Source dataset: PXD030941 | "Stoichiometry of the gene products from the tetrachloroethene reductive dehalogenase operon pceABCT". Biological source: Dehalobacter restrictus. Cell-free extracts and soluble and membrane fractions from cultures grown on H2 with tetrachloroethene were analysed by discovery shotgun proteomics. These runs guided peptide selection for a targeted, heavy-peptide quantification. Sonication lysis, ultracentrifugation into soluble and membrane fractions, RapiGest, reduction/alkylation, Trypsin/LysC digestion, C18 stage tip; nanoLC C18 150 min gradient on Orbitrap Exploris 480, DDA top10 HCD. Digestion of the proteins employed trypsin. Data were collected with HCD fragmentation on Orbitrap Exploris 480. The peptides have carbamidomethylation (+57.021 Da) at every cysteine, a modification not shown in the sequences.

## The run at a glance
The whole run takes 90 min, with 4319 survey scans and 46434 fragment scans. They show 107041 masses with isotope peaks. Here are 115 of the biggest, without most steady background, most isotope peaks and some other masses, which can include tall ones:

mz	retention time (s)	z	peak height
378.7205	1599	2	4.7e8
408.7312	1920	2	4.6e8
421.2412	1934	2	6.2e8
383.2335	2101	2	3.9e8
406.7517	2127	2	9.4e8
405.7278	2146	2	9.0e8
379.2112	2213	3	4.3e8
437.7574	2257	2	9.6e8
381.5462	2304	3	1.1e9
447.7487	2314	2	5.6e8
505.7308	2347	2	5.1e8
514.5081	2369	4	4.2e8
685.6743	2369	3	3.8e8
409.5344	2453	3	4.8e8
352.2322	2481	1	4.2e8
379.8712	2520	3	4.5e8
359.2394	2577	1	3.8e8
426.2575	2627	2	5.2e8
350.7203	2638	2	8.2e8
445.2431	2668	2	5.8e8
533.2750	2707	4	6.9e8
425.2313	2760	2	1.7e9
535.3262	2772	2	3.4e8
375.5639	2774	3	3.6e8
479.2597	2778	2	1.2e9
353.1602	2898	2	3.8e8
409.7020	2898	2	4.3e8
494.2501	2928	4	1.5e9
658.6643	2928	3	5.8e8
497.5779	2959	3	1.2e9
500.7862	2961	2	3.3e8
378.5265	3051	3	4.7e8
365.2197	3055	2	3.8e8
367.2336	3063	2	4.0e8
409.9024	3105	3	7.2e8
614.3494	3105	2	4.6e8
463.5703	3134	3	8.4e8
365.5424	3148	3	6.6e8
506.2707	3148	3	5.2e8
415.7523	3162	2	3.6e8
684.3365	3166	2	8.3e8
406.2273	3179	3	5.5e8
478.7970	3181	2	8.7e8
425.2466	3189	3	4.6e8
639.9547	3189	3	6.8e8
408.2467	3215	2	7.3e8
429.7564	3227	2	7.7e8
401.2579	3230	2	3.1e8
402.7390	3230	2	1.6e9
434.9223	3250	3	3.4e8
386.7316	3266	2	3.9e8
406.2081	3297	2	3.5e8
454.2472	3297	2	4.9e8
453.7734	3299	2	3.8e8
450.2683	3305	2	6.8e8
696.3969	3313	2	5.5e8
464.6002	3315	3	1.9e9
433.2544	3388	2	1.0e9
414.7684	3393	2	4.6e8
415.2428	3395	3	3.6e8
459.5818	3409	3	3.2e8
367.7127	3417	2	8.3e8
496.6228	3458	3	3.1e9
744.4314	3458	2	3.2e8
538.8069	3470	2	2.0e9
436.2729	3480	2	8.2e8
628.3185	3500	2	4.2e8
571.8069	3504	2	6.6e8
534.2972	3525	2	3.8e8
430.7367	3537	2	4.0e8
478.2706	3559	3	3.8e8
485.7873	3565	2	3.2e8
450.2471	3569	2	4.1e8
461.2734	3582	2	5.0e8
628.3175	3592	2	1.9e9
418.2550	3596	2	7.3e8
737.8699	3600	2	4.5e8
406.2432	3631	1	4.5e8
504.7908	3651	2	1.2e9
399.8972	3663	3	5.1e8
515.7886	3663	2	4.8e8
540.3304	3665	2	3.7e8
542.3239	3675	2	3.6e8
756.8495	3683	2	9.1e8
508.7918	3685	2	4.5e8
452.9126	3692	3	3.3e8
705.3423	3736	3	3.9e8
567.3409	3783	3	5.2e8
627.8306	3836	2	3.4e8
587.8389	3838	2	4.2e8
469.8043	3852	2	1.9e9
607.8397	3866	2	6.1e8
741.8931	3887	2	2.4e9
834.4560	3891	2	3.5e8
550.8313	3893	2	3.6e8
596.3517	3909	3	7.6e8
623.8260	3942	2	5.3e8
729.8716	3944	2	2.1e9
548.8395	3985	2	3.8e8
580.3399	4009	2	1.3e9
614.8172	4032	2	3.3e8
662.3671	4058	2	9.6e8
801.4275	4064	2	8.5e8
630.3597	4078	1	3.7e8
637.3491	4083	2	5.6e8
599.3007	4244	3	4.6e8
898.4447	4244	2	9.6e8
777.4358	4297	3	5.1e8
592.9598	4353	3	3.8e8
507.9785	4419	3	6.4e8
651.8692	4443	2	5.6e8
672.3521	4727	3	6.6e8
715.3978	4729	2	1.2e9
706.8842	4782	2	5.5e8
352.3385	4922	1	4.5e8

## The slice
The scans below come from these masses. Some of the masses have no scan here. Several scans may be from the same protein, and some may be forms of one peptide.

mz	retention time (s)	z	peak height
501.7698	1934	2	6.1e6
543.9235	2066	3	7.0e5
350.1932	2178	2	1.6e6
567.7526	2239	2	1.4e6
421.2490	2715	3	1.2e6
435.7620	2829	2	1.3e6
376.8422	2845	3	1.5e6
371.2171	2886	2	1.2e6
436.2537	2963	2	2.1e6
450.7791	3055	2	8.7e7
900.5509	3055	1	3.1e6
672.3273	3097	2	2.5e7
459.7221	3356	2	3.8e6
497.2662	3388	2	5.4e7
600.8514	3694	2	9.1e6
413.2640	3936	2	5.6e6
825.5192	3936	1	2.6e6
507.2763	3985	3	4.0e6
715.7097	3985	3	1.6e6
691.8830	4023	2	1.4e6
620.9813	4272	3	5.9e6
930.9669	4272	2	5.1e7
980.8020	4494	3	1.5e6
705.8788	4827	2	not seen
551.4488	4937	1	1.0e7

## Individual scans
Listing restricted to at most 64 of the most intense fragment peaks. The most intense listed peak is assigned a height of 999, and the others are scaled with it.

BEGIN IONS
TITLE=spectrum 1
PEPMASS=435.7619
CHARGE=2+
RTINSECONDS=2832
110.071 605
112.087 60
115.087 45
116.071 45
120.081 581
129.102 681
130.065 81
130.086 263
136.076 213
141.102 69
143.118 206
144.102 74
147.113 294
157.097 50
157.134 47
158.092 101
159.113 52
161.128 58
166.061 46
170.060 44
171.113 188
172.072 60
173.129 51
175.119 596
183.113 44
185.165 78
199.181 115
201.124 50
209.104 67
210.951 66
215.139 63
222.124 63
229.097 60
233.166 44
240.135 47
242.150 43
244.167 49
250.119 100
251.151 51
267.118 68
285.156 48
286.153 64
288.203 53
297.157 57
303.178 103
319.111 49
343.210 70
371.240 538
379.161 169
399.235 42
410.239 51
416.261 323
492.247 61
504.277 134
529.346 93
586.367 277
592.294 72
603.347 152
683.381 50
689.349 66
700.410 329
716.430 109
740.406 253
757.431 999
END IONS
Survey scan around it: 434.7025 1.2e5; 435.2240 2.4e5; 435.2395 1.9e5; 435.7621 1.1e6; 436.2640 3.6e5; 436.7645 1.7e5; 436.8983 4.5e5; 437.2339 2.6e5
Leading candidate: IGNGILQR, probability 0.99
Fragment ions: {"112.09": "imm(R-17)", "143.12": "a2", "158.09": "y1-17", "171.11": "b2", "175.12": "y1", "285.16": "b3", "286.15": "y2-17", "303.18": "y2", "399.24": "y3-17", "416.26": "y3", "529.35": "y4", "586.37": "y5", "683.38": "y6-17", "700.41": "y6", "740.41": "y7-17", "757.43": "y7"}

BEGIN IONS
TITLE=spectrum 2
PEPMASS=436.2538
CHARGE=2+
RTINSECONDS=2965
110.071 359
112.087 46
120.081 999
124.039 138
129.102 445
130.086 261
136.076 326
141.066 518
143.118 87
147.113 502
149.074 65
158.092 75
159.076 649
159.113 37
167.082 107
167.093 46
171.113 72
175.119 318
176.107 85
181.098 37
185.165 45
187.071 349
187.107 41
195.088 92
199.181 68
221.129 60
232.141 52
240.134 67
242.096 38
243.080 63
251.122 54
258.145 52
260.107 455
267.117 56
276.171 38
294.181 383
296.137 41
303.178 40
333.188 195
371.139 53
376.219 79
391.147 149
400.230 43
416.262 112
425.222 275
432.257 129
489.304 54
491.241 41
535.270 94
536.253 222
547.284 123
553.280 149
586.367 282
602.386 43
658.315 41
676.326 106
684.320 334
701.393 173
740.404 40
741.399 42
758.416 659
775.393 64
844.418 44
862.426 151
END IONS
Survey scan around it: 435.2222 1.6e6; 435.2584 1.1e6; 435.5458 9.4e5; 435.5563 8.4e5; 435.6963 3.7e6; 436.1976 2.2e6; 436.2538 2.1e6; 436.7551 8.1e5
Relative to scan 1, this peptide measures about 0.98 Da heavier. Shared peaks include that scan's b2, y1, y2, y3 and y5. Shifted by that mass: scan 1's y6 to 701.39, y7 to 758.42.
Leading candidate: IGN[Deamidated]GILQR, probability 0.99
Fragment ions: {"112.09": "imm(R-17)", "143.12": "a2", "158.09": "y1-17", "171.11": "b2", "175.12": "y1", "258.15": "a3", "303.18": "y2", "416.26": "y3", "586.37": "y5", "701.39": "y6", "758.42": "y7"}

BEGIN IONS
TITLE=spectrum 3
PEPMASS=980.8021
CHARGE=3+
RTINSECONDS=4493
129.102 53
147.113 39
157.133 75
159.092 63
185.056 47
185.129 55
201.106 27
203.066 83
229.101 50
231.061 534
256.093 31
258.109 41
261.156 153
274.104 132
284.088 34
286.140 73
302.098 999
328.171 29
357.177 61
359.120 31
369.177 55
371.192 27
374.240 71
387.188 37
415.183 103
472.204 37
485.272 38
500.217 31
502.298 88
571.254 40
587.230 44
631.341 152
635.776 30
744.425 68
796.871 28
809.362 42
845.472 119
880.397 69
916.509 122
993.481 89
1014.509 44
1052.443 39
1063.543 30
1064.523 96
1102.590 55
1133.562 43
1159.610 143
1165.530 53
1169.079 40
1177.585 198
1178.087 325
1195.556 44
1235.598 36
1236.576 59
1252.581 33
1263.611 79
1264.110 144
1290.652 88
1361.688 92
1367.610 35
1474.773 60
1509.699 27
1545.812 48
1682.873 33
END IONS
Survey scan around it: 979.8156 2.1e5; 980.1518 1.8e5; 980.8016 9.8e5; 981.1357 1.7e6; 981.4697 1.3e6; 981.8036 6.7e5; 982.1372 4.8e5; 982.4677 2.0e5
Leading candidate: DDALGDPMVNETHALAMGWATIEQINK, probability 0.99
Fragment ions: {"129.10": "y1-18", "147.11": "y1", "157.13": "internal-AL-28", "159.09": "imm(W)", "185.13": "internal-AL", "201.11": "internal-PM-28", "203.07": "a2", "229.10": "internal-PM", "231.06": "b2", "258.11": "internal-EQ", "261.16": "y2", "274.10": "a3", "284.09": "b3-18", "286.14": "internal-LGD", "302.10": "b3", "328.17": "internal-PMV", "357.18": "internal-DALG", "371.19": "internal-IEQ", "374.24": "y3", "387.19": "a4", "415.18": "b4", "472.20": "b5", "485.27": "y4-17", "502.30": "y4", "571.25": "internal-PMVNE", "587.23": "b6", "631.34": "y5", "744.43": "y6", "845.47": "y7", "916.51": "y8", "1063.54": "y19^2+", "1102.59": "y9", "1159.61": "y10", "1169.08": "y21-17^2+", "1177.59": "y21^2+", "1178.09": "y21^2+ iso1", "1263.61": "y23^2+", "1264.11": "y23^2+ iso1", "1290.65": "y11", "1361.69": "y12", "1474.77": "y13", "1545.81": "y14", "1682.87": "y15"}

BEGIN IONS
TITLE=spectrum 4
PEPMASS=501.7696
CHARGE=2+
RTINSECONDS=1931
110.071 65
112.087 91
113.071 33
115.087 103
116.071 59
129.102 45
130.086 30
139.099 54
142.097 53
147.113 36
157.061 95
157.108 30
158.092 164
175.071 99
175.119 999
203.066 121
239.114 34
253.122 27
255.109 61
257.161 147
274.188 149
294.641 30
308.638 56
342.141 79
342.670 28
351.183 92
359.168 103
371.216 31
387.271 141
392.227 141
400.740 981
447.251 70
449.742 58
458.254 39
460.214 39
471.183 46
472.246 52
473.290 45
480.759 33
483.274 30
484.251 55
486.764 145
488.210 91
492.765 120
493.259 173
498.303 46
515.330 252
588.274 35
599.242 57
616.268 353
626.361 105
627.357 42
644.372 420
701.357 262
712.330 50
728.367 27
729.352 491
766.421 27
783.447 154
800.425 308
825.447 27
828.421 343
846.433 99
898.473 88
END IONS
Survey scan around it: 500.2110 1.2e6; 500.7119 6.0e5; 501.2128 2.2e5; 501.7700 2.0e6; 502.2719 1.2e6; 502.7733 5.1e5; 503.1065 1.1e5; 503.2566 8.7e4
Leading candidate: SDREQIVR, probability 0.99
Fragment ions: {"112.09": "imm(R-17)", "157.11": "y1-18", "158.09": "y1-17", "175.07": "a2", "175.12": "y1", "203.07": "b2", "257.16": "y2-17", "274.19": "y2", "308.64": "b5^2+", "342.14": "b3-17", "359.17": "b3", "387.27": "y3", "392.23": "y6-17^2+", "400.74": "y6^2+", "449.74": "y7-17^2+", "458.25": "y7^2+", "460.21": "a4", "471.18": "b4-17", "488.21": "b4", "492.77": "prec-18^2+", "493.26": "prec-17^2+", "498.30": "y4-17", "515.33": "y4", "588.27": "a5", "599.24": "b5-17", "616.27": "b5", "626.36": "y5-18", "644.37": "y5", "701.36": "a6", "712.33": "b6-17", "729.35": "b6", "783.45": "y6-17", "800.43": "a7", "828.42": "b7", "898.47": "y7-17"}

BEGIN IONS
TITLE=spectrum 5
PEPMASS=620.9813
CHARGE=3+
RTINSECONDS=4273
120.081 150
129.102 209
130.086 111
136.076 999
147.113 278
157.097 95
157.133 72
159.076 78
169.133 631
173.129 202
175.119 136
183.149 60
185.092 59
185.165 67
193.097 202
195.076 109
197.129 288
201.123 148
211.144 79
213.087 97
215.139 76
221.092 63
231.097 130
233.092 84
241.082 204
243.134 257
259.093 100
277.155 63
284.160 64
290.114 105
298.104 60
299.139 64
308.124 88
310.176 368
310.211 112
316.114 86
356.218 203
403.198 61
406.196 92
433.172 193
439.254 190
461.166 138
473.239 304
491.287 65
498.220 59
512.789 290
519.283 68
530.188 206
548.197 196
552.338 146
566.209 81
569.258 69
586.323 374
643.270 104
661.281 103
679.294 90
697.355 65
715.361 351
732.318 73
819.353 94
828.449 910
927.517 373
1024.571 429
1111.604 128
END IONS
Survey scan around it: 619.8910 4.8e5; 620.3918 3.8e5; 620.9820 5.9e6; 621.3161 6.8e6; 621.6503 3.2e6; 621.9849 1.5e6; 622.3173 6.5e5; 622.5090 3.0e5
Leading candidate: EEGYSLASPVLELYYK, probability 0.99
Fragment ions: {"129.10": "y1-18", "130.09": "y1-17", "136.08": "imm(Y)", "147.11": "y1", "157.10": "internal-SP-28", "159.08": "internal-AS", "169.13": "internal-PV-28", "173.13": "internal-SL-28", "185.09": "internal-SP", "193.10": "internal-GY-28", "197.13": "internal-PV", "201.12": "internal-SL", "215.14": "internal-LE-28", "221.09": "internal-GY", "231.10": "a2", "241.08": "b2-18", "243.13": "internal-LE", "259.09": "b2", "277.16": "internal-LY", "284.16": "internal-SPV", "290.11": "internal-GYS-18", "298.10": "b3-18", "308.12": "internal-GYS", "310.18": "y2", "310.21": "internal-PVL", "316.11": "b3", "356.22": "internal-LEL", "406.20": "internal-ELY", "439.25": "internal-PVLE", "461.17": "b4-18", "473.24": "y3", "512.79": "y8^2+", "519.28": "internal-LELY", "548.20": "b5-18", "552.34": "internal-PVLEL", "566.21": "b5", "569.26": "internal-ELYY", "586.32": "y4", "661.28": "b6-18", "679.29": "b6", "697.36": "y5-18", "715.36": "y5", "732.32": "b7-18", "819.35": "b8-18", "828.45": "y6", "927.52": "y7", "1024.57": "y8", "1111.60": "y9"}

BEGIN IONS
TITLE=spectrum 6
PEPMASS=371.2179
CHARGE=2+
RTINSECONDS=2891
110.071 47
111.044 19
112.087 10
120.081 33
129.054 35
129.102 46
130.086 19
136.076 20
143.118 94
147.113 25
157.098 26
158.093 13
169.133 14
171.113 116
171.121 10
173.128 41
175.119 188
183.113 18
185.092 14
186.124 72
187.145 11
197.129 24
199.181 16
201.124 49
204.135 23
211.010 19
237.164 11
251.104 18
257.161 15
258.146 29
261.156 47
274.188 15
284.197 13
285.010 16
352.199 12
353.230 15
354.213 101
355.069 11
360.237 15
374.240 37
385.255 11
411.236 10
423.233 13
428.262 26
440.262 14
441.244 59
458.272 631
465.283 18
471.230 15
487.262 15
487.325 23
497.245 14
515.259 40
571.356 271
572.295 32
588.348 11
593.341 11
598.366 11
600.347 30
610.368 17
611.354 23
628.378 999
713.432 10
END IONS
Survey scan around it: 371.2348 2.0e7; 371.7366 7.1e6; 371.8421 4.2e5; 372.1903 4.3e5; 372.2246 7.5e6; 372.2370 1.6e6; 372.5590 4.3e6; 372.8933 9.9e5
Leading candidate: unidentified

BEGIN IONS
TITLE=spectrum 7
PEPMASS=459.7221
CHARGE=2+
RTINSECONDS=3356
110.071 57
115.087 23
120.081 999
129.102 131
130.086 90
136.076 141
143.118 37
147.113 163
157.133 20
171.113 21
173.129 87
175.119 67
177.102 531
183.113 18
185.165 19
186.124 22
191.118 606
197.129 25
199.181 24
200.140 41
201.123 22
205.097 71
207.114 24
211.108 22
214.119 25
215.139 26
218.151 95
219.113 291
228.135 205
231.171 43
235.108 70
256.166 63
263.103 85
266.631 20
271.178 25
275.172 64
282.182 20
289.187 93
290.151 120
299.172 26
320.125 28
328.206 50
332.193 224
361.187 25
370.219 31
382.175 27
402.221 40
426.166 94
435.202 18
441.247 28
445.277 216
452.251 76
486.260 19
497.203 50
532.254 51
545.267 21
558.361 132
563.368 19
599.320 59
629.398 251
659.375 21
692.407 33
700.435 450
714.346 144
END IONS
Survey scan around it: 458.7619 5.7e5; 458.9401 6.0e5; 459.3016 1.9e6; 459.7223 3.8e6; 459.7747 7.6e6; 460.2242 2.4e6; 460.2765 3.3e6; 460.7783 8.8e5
Leading candidate: GFDFYAAK, probability 0.99
Fragment ions: {"120.08": "imm(F)", "129.10": "y1-18", "130.09": "y1-17", "136.08": "imm(Y)", "147.11": "y1", "177.10": "a2", "200.14": "y2-18", "201.12": "y2-17", "205.10": "b2", "218.15": "y2", "271.18": "y3-18", "289.19": "y3", "320.13": "b3", "382.18": "internal-FYA", "426.17": "internal-DFY", "452.25": "y4", "497.20": "internal-DFYA", "599.32": "y5", "714.35": "y6"}

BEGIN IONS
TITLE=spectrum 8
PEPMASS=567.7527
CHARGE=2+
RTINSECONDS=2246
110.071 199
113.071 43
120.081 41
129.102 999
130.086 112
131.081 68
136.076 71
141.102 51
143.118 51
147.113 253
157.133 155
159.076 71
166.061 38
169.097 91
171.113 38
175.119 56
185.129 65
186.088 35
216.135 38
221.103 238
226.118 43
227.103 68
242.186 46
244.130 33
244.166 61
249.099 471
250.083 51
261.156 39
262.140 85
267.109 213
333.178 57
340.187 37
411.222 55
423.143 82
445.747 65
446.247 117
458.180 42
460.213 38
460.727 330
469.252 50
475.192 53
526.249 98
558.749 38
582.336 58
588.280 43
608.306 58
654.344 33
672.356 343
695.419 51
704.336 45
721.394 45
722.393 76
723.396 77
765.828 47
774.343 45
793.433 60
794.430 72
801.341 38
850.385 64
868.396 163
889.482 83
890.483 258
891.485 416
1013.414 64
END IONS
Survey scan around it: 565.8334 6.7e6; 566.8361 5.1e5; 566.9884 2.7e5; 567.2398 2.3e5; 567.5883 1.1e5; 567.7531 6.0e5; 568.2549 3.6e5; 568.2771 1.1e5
Leading candidate: unknown

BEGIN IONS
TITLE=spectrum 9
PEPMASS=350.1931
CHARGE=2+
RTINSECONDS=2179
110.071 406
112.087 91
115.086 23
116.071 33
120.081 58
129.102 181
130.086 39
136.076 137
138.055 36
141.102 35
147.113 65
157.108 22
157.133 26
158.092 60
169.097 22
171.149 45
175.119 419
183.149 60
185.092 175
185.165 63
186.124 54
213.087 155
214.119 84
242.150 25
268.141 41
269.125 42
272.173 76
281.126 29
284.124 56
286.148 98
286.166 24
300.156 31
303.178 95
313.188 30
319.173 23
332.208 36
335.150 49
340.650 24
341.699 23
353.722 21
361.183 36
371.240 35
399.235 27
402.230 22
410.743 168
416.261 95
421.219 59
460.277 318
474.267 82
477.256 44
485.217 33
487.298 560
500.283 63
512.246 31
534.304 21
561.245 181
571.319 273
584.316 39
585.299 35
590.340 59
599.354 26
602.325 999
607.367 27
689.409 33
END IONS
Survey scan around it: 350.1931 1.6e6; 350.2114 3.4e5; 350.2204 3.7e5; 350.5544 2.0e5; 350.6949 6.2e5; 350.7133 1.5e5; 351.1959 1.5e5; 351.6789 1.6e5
Leading candidate: unassigned

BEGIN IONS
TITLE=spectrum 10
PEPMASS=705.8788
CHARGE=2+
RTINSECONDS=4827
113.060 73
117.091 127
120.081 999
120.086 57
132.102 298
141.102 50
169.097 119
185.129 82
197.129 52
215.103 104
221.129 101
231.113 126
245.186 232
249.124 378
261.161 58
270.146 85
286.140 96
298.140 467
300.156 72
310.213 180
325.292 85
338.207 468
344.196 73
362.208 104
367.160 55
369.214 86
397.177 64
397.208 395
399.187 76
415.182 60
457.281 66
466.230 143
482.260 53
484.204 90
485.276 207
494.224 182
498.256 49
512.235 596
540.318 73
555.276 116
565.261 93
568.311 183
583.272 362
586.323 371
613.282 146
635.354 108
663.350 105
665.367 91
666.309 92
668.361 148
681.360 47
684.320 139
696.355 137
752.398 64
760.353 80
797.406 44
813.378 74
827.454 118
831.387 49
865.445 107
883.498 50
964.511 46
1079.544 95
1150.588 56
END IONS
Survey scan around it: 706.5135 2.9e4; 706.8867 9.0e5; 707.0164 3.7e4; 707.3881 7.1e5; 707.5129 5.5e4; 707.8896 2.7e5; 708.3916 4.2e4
Leading candidate: no confident match

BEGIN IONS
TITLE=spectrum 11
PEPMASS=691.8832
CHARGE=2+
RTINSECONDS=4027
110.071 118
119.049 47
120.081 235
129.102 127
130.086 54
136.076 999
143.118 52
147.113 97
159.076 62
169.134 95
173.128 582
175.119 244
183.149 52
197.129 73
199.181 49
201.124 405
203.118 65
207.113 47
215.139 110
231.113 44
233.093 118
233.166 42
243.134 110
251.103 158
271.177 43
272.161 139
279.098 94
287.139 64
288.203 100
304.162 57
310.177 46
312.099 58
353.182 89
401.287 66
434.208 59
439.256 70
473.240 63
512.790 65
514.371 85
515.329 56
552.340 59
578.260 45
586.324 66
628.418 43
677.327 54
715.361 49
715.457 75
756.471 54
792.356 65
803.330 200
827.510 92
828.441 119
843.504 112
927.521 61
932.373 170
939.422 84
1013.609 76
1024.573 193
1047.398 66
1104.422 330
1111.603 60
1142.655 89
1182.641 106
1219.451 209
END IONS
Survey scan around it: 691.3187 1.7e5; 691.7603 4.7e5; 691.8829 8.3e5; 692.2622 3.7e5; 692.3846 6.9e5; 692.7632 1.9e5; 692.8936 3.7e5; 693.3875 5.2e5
Against scan 5, the neutral mass is about 478.17 Da lighter. The peaks in common include that scan's y2, y3, y4, y5, y7, y8, y8^2+ and y9. Moved by the same mass: that scan's b6 to 201.12 (b2 here).
Leading candidate: SLASPVLELYYK, probability 0.99
Fragment ions: {"129.10": "y1-18", "130.09": "y1-17", "136.08": "imm(Y)", "147.11": "y1", "159.08": "internal-AS", "169.13": "internal-PV-28", "173.13": "a2", "197.13": "internal-PV", "201.12": "b2", "215.14": "internal-LE-28", "243.13": "internal-LE", "272.16": "b3", "310.18": "y2", "439.26": "internal-PVLE", "473.24": "y3", "512.79": "y8^2+", "552.34": "internal-PVLEL", "586.32": "y4", "715.36": "y5", "927.52": "y7", "1024.57": "y8", "1111.60": "y9", "1182.64": "y10"}

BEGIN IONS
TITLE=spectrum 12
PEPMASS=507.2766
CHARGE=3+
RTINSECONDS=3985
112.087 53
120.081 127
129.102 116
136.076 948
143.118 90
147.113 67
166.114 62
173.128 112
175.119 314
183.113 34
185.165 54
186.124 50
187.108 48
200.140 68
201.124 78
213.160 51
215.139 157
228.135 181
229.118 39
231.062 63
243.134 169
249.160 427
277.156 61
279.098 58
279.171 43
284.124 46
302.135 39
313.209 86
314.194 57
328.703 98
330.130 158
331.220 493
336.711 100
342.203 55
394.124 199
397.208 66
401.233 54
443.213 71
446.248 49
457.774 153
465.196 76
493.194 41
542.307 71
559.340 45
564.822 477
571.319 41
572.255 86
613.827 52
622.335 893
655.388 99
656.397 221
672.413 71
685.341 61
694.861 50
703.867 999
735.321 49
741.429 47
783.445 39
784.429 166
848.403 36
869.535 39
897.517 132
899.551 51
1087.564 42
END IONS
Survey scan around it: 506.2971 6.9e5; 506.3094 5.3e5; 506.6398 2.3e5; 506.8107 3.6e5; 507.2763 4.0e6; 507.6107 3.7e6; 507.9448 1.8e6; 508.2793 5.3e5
Leading candidate: IYDDVLEIIDRR, probability 0.99
Fragment ions: {"112.09": "imm(R-17)", "136.08": "imm(Y)", "166.11": "y2^2+", "175.12": "y1", "185.17": "internal-VL-28", "201.12": "internal-ID-28", "213.16": "internal-VL", "215.14": "internal-LE-28", "229.12": "internal-ID", "231.06": "internal-DD", "243.13": "internal-LE", "249.16": "a2", "277.16": "b2", "279.10": "internal-YD", "313.21": "y2-18", "314.19": "y2-17", "330.13": "internal-DDV", "331.22": "y2", "336.71": "y5^2+", "342.20": "internal-VLE", "394.12": "internal-YDD", "401.23": "y6^2+", "443.21": "internal-DDVL", "446.25": "y3", "457.77": "y7^2+", "493.19": "internal-YDDV", "542.31": "y4-17", "564.82": "y9^2+", "613.83": "y10-17^2+", "622.34": "y10^2+", "655.39": "y5-17", "672.41": "y5", "694.86": "y11-18^2+", "703.87": "y11^2+", "783.45": "y6-18", "784.43": "y6-17", "848.40": "b7", "897.52": "y7-17"}

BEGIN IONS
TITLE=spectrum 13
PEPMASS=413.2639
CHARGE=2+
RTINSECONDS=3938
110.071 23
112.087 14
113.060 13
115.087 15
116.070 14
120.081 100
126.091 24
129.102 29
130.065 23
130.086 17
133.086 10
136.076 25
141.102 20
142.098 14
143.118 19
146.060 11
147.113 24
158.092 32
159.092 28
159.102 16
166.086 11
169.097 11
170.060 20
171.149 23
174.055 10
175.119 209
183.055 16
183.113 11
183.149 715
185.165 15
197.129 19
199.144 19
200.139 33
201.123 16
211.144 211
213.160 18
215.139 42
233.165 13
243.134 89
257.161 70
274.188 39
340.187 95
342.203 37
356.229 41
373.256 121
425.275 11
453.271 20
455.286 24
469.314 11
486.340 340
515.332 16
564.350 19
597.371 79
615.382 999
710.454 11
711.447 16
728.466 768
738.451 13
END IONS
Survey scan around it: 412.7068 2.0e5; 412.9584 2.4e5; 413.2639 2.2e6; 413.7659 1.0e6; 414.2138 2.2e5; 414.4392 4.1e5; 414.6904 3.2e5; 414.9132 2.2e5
Leading candidate: PLEIVVR, probability 0.99
Fragment ions: {"112.09": "imm(R-17)", "158.09": "y1-17", "171.15": "internal-VV-28", "175.12": "y1", "183.15": "a2", "185.17": "internal-IV-28", "199.14": "internal-VV", "211.14": "b2", "213.16": "internal-IV", "215.14": "internal-LE-28", "243.13": "internal-LE", "257.16": "y2-17", "274.19": "y2", "340.19": "b3", "342.20": "internal-EIV", "356.23": "y3-17", "373.26": "y3", "425.28": "a4", "453.27": "b4", "455.29": "internal-LEIV", "469.31": "y4-17", "486.34": "y4", "597.37": "y5-18", "615.38": "y5", "710.45": "y6-18", "711.45": "y6-17", "728.47": "y6"}

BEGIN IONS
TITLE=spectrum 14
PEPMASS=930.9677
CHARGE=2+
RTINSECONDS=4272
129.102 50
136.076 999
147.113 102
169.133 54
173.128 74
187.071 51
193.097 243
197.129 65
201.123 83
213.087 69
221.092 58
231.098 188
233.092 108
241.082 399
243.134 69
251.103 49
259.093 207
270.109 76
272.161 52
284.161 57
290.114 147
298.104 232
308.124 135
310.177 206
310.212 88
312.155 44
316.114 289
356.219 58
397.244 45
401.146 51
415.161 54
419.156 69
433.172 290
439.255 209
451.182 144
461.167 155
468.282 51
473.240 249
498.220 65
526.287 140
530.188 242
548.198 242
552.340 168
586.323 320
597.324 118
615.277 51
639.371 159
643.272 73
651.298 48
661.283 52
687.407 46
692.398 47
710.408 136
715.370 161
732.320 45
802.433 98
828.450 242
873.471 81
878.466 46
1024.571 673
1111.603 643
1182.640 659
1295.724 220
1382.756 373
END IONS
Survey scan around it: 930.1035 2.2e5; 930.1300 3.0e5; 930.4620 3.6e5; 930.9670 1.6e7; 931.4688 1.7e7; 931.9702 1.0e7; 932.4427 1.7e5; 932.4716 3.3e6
The same neutral mass as scan 5, at another charge and at about the same time. Recurring here: scan 5's y1, y2, y3, y4, y5, y6, y8 and y9.
Leading candidate: EEGYSLASPVLELYYK, probability 0.99
Fragment ions: {"129.10": "y1-18", "136.08": "imm(Y)", "147.11": "y1", "169.13": "internal-PV-28", "173.13": "internal-SL-28", "187.07": "internal-EG", "193.10": "internal-GY-28", "197.13": "internal-PV", "201.12": "internal-SL", "221.09": "internal-GY", "231.10": "a2", "233.09": "internal-YS-18", "241.08": "b2-18", "243.13": "internal-LE", "251.10": "internal-YS", "259.09": "b2", "272.16": "internal-SLA", "284.16": "internal-SPV", "290.11": "internal-GYS-18", "298.10": "b3-18", "308.12": "internal-GYS", "310.18": "y2", "310.21": "internal-PVL", "316.11": "b3", "356.22": "internal-LEL", "397.24": "internal-SPVL", "439.26": "internal-PVLE", "461.17": "b4-18", "473.24": "y3", "548.20": "b5-18", "552.34": "internal-PVLEL", "586.32": "y4", "661.28": "b6-18", "715.37": "y5", "732.32": "b7-18", "828.45": "y6", "1024.57": "y8", "1111.60": "y9", "1182.64": "y10", "1295.72": "y11", "1382.76": "y12"}

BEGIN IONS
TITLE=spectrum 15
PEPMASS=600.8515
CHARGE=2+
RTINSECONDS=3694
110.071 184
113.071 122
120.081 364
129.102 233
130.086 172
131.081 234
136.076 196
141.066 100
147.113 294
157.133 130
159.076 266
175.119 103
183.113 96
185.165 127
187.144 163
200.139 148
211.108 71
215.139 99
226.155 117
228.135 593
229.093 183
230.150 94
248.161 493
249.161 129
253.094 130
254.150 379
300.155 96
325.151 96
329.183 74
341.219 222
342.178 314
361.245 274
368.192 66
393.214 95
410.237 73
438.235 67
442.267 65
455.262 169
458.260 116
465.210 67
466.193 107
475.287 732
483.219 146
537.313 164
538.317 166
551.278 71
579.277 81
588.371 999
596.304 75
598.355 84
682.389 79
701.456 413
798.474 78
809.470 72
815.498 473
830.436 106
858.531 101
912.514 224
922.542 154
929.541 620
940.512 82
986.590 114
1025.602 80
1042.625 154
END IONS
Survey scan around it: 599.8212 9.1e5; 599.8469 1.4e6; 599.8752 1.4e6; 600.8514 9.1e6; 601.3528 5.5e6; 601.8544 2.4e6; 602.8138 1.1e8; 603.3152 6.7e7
Leading candidate: GTLNNIINLTK, probability 0.99
Fragment ions: {"129.10": "y1-18", "130.09": "y1-17", "131.08": "a2", "141.07": "b2-18", "147.11": "y1", "159.08": "b2", "187.14": "internal-TL-28", "200.14": "internal-LN-28", "215.14": "internal-TL", "228.14": "internal-LN", "229.09": "internal-NN", "230.15": "y2-18", "248.16": "y2", "254.15": "b3-18", "329.18": "internal-TLN", "341.22": "internal-NII", "342.18": "internal-LNN", "361.25": "y3", "368.19": "b4-18", "442.27": "internal-INLT", "455.26": "internal-LNNI", "458.26": "y4-17", "475.29": "y4", "483.22": "b5-17", "588.37": "y5", "596.30": "b6-17", "701.46": "y6", "798.47": "y7-17", "815.50": "y7", "912.51": "y8-17", "929.54": "y8", "1025.60": "y9-17", "1042.63": "y9"}

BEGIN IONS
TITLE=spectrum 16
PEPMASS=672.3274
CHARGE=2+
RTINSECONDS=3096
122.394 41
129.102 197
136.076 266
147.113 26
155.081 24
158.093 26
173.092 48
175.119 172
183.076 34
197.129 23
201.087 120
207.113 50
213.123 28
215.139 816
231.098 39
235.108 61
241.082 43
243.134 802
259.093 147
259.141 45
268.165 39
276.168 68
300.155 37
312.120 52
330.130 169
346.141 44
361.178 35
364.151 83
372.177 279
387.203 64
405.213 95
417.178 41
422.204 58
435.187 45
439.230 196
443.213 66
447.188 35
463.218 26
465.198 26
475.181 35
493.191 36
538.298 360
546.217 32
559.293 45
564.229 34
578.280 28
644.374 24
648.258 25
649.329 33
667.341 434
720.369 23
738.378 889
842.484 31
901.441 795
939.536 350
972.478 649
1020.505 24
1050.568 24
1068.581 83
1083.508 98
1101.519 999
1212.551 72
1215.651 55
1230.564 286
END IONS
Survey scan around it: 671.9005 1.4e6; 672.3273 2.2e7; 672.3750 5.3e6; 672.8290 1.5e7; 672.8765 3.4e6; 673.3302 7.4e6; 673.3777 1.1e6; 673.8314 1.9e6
Leading candidate: IEEAYAEVYTR, probability 0.99
Fragment ions: {"136.08": "imm(Y)", "158.09": "y1-17", "173.09": "internal-EA-28", "175.12": "y1", "183.08": "internal-EA-18", "201.09": "internal-EA", "207.11": "internal-AY-28", "215.14": "a2", "231.10": "internal-EE-28", "235.11": "internal-AY", "241.08": "internal-EE-18", "243.13": "b2", "259.09": "internal-EE", "259.14": "y2-17", "276.17": "y2", "300.16": "internal-AEV", "312.12": "internal-EEA-18", "330.13": "internal-EEA", "346.14": "internal-EAY-18", "361.18": "y6-17^2+", "364.15": "internal-EAY", "372.18": "b3", "422.20": "y3-17", "435.19": "internal-EAYA", "439.23": "y3", "443.21": "b4", "463.22": "internal-YAEV", "493.19": "internal-EEAY", "538.30": "y4", "649.33": "y5-18", "667.34": "y5", "720.37": "y6-18", "738.38": "y6", "901.44": "y7", "972.48": "y8", "1083.51": "y9-18", "1101.52": "y9", "1212.55": "y10-18", "1230.56": "y10"}

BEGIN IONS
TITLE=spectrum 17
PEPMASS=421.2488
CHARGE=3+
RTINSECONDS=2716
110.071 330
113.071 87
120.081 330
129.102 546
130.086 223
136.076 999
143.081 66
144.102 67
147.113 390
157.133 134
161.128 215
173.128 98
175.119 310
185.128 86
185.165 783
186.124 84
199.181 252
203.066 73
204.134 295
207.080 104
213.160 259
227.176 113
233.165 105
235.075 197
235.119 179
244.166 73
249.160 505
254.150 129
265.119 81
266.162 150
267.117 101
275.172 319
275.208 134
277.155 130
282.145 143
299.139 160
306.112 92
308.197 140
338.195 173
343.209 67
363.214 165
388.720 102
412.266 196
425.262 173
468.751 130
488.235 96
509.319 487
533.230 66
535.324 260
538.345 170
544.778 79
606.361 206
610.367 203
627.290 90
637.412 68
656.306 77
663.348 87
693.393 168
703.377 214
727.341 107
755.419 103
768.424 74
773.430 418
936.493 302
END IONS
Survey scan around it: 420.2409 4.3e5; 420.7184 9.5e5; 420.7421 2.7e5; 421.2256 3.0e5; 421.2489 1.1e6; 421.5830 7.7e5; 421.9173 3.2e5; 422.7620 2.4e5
Leading candidate: VLLYYTPHKK, probability 0.99
Fragment ions: {"110.07": "imm(H)", "129.10": "y1-18", "130.09": "y1-17", "136.08": "imm(Y)", "147.11": "y1", "185.17": "a2", "213.16": "b2", "275.21": "y2", "363.21": "internal-PHK", "412.27": "y3", "468.75": "y7^2+", "509.32": "y4", "610.37": "y5", "755.42": "y6-18", "773.43": "y6", "936.49": "y7"}
Probably co-isolated: M[Oxidation]SAIFAGK [z=2] - y2 204.13, b2 235.08, y3 275.17, b3 306.11, y5 535.32, y6 606.36, y7 693.39

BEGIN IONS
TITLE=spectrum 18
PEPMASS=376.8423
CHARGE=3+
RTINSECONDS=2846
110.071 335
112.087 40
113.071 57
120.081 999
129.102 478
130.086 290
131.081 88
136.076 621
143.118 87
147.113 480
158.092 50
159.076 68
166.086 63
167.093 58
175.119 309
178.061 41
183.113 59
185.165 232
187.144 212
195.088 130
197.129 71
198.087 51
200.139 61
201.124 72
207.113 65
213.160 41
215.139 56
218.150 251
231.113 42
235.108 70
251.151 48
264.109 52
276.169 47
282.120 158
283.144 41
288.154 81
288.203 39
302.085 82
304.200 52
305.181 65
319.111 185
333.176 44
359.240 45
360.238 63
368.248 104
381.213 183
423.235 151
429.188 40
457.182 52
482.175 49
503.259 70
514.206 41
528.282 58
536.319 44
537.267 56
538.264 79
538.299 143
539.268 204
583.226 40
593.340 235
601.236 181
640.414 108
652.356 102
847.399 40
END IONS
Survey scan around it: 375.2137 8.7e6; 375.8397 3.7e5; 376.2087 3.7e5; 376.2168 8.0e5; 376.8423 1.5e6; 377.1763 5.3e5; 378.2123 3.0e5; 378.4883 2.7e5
Leading candidate: no reliable match

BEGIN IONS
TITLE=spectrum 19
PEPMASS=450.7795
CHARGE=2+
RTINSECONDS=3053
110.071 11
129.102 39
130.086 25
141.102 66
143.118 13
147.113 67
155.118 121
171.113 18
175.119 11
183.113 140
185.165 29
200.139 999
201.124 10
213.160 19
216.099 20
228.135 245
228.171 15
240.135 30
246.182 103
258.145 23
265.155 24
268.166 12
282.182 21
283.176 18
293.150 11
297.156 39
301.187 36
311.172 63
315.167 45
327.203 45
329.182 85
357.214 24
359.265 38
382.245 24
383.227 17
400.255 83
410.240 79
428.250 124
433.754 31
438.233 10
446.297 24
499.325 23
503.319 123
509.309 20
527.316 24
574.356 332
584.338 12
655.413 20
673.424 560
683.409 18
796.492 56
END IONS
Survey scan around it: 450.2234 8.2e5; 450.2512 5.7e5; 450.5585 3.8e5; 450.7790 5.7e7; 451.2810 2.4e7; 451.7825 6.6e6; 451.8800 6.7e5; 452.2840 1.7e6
Leading candidate: NIVAGSLVK, probability 0.99
Fragment ions: {"129.10": "y1-18", "130.09": "y1-17", "143.12": "internal-VA-28", "147.11": "y1", "171.11": "internal-VA", "183.11": "internal-SL-18", "185.17": "internal-IV-28", "200.14": "a2", "201.12": "internal-SL", "213.16": "internal-IV", "216.10": "internal-AGS", "228.14": "b2", "228.17": "y2-18", "240.14": "internal-GSL-18", "246.18": "y2", "258.15": "internal-GSL", "315.17": "internal-VAGS", "327.20": "b3", "329.18": "internal-AGSL", "357.21": "internal-GSLV", "359.27": "y3", "438.23": "b5-17", "446.30": "y4", "503.32": "y5", "574.36": "y6", "655.41": "y7-18", "673.42": "y7"}

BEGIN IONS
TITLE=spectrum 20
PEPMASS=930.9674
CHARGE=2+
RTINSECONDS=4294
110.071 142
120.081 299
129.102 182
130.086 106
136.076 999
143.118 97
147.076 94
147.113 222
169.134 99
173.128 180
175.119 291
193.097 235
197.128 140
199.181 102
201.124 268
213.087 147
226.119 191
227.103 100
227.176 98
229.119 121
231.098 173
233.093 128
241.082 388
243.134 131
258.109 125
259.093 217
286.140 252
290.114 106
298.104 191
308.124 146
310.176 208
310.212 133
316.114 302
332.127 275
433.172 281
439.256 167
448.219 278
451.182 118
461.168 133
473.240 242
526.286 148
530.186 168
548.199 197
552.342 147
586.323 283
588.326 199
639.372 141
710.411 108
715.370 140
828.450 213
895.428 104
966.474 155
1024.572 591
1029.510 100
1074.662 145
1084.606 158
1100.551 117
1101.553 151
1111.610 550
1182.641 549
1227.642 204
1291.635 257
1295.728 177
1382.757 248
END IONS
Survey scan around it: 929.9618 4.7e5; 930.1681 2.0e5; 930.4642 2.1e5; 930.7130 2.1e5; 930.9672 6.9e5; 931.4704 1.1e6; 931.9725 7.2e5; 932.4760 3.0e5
Same precursor as scan 14 and at about the same time. Shared peaks include that scan's y4, y5, y6, y8, y9, y10, y11 and y12.
Leading candidate: EEGYSLASPVLELYYK, probability 0.99
Fragment ions: {"129.10": "y1-18", "130.09": "y1-17", "136.08": "imm(Y)", "147.11": "y1", "169.13": "internal-PV-28", "173.13": "internal-SL-28", "197.13": "internal-PV", "201.12": "internal-SL", "231.10": "a2", "241.08": "b2-18", "243.13": "internal-LE", "259.09": "b2", "290.11": "internal-GYS-18", "298.10": "b3-18", "308.12": "internal-GYS", "310.18": "y2", "310.21": "internal-PVL", "316.11": "b3", "439.26": "internal-PVLE", "461.17": "b4-18", "473.24": "y3", "548.20": "b5-18", "552.34": "internal-PVLEL", "586.32": "y4", "715.37": "y5", "828.45": "y6", "1024.57": "y8", "1111.61": "y9", "1182.64": "y10", "1295.73": "y11", "1382.76": "y12"}

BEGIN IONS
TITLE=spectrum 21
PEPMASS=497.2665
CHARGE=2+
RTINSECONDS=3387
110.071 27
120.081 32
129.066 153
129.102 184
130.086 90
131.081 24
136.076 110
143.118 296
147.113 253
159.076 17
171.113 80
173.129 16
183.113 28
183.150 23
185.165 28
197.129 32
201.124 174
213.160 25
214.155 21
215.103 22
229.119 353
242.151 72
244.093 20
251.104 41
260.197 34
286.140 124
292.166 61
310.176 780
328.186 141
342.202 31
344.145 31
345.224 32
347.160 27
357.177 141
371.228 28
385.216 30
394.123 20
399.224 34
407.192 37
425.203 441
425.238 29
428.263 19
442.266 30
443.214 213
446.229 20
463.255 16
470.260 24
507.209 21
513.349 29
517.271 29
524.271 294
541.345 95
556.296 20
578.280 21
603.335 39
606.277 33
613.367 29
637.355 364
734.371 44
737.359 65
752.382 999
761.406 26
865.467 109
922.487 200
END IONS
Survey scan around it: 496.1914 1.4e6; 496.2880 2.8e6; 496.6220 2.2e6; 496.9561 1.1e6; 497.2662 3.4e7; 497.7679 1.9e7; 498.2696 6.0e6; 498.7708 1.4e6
Leading candidate: AGIDLVDYK, probability 0.99
Fragment ions: {"129.07": "b2", "129.10": "y1-18", "130.09": "y1-17", "136.08": "imm(Y)", "143.12": "internal-GI-28", "147.11": "y1", "171.11": "internal-GI", "185.17": "internal-LV-28", "201.12": "internal-ID-28", "213.16": "internal-LV", "214.16": "a3", "215.10": "internal-VD", "229.12": "internal-ID", "242.15": "b3", "286.14": "internal-GID", "292.17": "y2-18", "310.18": "y2", "328.19": "internal-DLV", "342.20": "internal-IDL", "357.18": "b4", "399.22": "internal-GIDL", "407.19": "y3-18", "425.20": "y3", "442.27": "a5", "443.21": "internal-DLVD", "470.26": "b5", "524.27": "y4", "637.36": "y5", "734.37": "y6-18", "752.38": "y6", "865.47": "y7", "922.49": "y8"}

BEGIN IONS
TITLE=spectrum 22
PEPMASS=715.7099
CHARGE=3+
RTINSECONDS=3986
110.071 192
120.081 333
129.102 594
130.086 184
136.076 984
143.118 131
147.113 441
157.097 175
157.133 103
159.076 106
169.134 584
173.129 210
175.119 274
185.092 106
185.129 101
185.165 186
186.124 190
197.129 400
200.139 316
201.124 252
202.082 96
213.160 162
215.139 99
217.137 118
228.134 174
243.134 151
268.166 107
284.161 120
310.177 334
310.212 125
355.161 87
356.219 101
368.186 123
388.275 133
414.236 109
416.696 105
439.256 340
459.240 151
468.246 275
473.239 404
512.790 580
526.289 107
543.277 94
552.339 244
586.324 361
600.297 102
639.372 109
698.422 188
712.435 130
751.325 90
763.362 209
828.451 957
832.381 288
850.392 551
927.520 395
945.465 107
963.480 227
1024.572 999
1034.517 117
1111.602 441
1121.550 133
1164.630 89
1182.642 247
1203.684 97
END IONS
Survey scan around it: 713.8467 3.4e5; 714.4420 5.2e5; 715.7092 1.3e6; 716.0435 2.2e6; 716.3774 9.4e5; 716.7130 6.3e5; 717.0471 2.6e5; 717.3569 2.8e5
Against scan 5, the neutral mass is about 284.19 Da heavier. Recurring here: that scan's y2, y3, y4, y6, y7, y8, y8^2+ and y9. Shifted by that mass: scan 5's b2 to 543.28 (b5 here), b3 to 600.30 (b6 here), b5 to 850.39 (b8 here), b6 to 963.48 (b9 here).
Leading candidate: VGKEEGYSLASPVLELYYK, probability 0.99
Fragment ions: {"129.10": "a2", "130.09": "y1-17", "136.08": "imm(Y)", "147.11": "y1", "157.10": "b2", "157.13": "internal-LA-28", "159.08": "internal-AS", "169.13": "internal-PV-28", "173.13": "internal-SL-28", "185.09": "internal-SP", "185.13": "internal-LA", "185.17": "internal-VL-28", "186.12": "internal-GK", "197.13": "internal-PV", "201.12": "internal-SL", "213.16": "internal-VL", "215.14": "internal-LE-28", "243.13": "internal-LE", "268.17": "b3-17", "284.16": "internal-SPV", "310.18": "y2", "310.21": "internal-PVL", "356.22": "internal-LEL", "414.24": "b4", "416.70": "b8-18^2+", "439.26": "internal-PVLE", "473.24": "y3", "512.79": "y8^2+", "543.28": "b5", "552.34": "internal-PVLEL", "586.32": "y4", "600.30": "b6", "763.36": "b7", "828.45": "y6", "832.38": "b8-18", "850.39": "b8", "927.52": "y7", "945.47": "b9-18", "963.48": "b9", "1024.57": "y8", "1034.52": "b10", "1111.60": "y9", "1121.55": "b11", "1164.63": "y10-18", "1182.64": "y10"}

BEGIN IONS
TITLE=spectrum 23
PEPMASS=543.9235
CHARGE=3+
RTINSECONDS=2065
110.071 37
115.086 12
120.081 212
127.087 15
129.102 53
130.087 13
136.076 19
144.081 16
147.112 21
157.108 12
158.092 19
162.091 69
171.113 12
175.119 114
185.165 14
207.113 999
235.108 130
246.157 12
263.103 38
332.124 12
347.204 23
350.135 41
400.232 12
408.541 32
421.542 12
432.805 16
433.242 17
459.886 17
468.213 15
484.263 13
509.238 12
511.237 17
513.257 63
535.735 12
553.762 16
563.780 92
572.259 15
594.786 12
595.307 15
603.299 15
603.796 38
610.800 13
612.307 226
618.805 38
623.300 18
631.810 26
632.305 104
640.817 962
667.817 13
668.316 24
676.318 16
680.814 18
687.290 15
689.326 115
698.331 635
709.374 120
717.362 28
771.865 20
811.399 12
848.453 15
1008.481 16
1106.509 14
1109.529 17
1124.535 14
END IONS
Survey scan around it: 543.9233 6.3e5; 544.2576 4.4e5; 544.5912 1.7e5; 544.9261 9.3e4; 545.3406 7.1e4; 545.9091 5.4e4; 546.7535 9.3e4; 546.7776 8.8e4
Leading candidate: not identified

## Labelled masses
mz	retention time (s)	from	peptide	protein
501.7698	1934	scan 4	SDREQIVR	purC
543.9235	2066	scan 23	unlabelled	-
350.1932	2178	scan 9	unlabelled	-
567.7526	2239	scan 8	unlabelled	-
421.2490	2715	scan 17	VLLYYTPHKK	Uncharacterized protein (A0A857DH25)
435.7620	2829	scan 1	IGNGILQR	Uncharacterized protein (A0A857DF92)
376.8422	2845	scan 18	unlabelled	-
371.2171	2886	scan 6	unlabelled	-
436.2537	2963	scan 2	IGN[Deamidated]GILQR	Uncharacterized protein (A0A857DF92)
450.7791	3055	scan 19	NIVAGSLVK	purC
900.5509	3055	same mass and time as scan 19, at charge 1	NIVAGSLVK	purC
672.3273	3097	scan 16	IEEAYAEVYTR	purC
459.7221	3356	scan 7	GFDFYAAK	Uncharacterized protein (A0A857DH25)
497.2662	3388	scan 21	AGIDLVDYK	purC
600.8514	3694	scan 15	GTLNNIINLTK	Uncharacterized protein (A0A857DH25)
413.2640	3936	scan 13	PLEIVVR	purC
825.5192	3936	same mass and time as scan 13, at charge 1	PLEIVVR	purC
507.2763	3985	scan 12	IYDDVLEIIDRR	Uncharacterized protein (A0A857DF92)
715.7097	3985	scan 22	VGKEEGYSLASPVLELYYK	purC
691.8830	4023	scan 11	SLASPVLELYYK	purC
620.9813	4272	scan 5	EEGYSLASPVLELYYK	purC
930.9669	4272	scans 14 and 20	EEGYSLASPVLELYYK	purC
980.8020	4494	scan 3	DDALGDPMVNETHALAMGWATIEQINK	purC
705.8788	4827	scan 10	unlabelled	-
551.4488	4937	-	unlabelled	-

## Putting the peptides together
- Scans 1, 2 and 12: 2 peptides of Uncharacterized protein (GQ588_02255, A0A857DF92). These scans cover residues 28-35 and 57-68 of its 166 residues.
- Scans 3, 4, 5, 11, 13, 14, 16, 19, 20, 21 and 22: 9 peptides of Phosphoribosylaminoimidazole-succinocarboxamide synthase (purC, A0A857DIU4). These scans cover residues 75-82, 88-103, 105-150, 169-177 and 221-231 of its 239 residues.
- Scans 7, 15 and 17: 3 peptides of Uncharacterized protein (GQ588_03730, A0A857DH25). These scans cover residues 85-92, 113-123 and 128-137 of its 186 residues.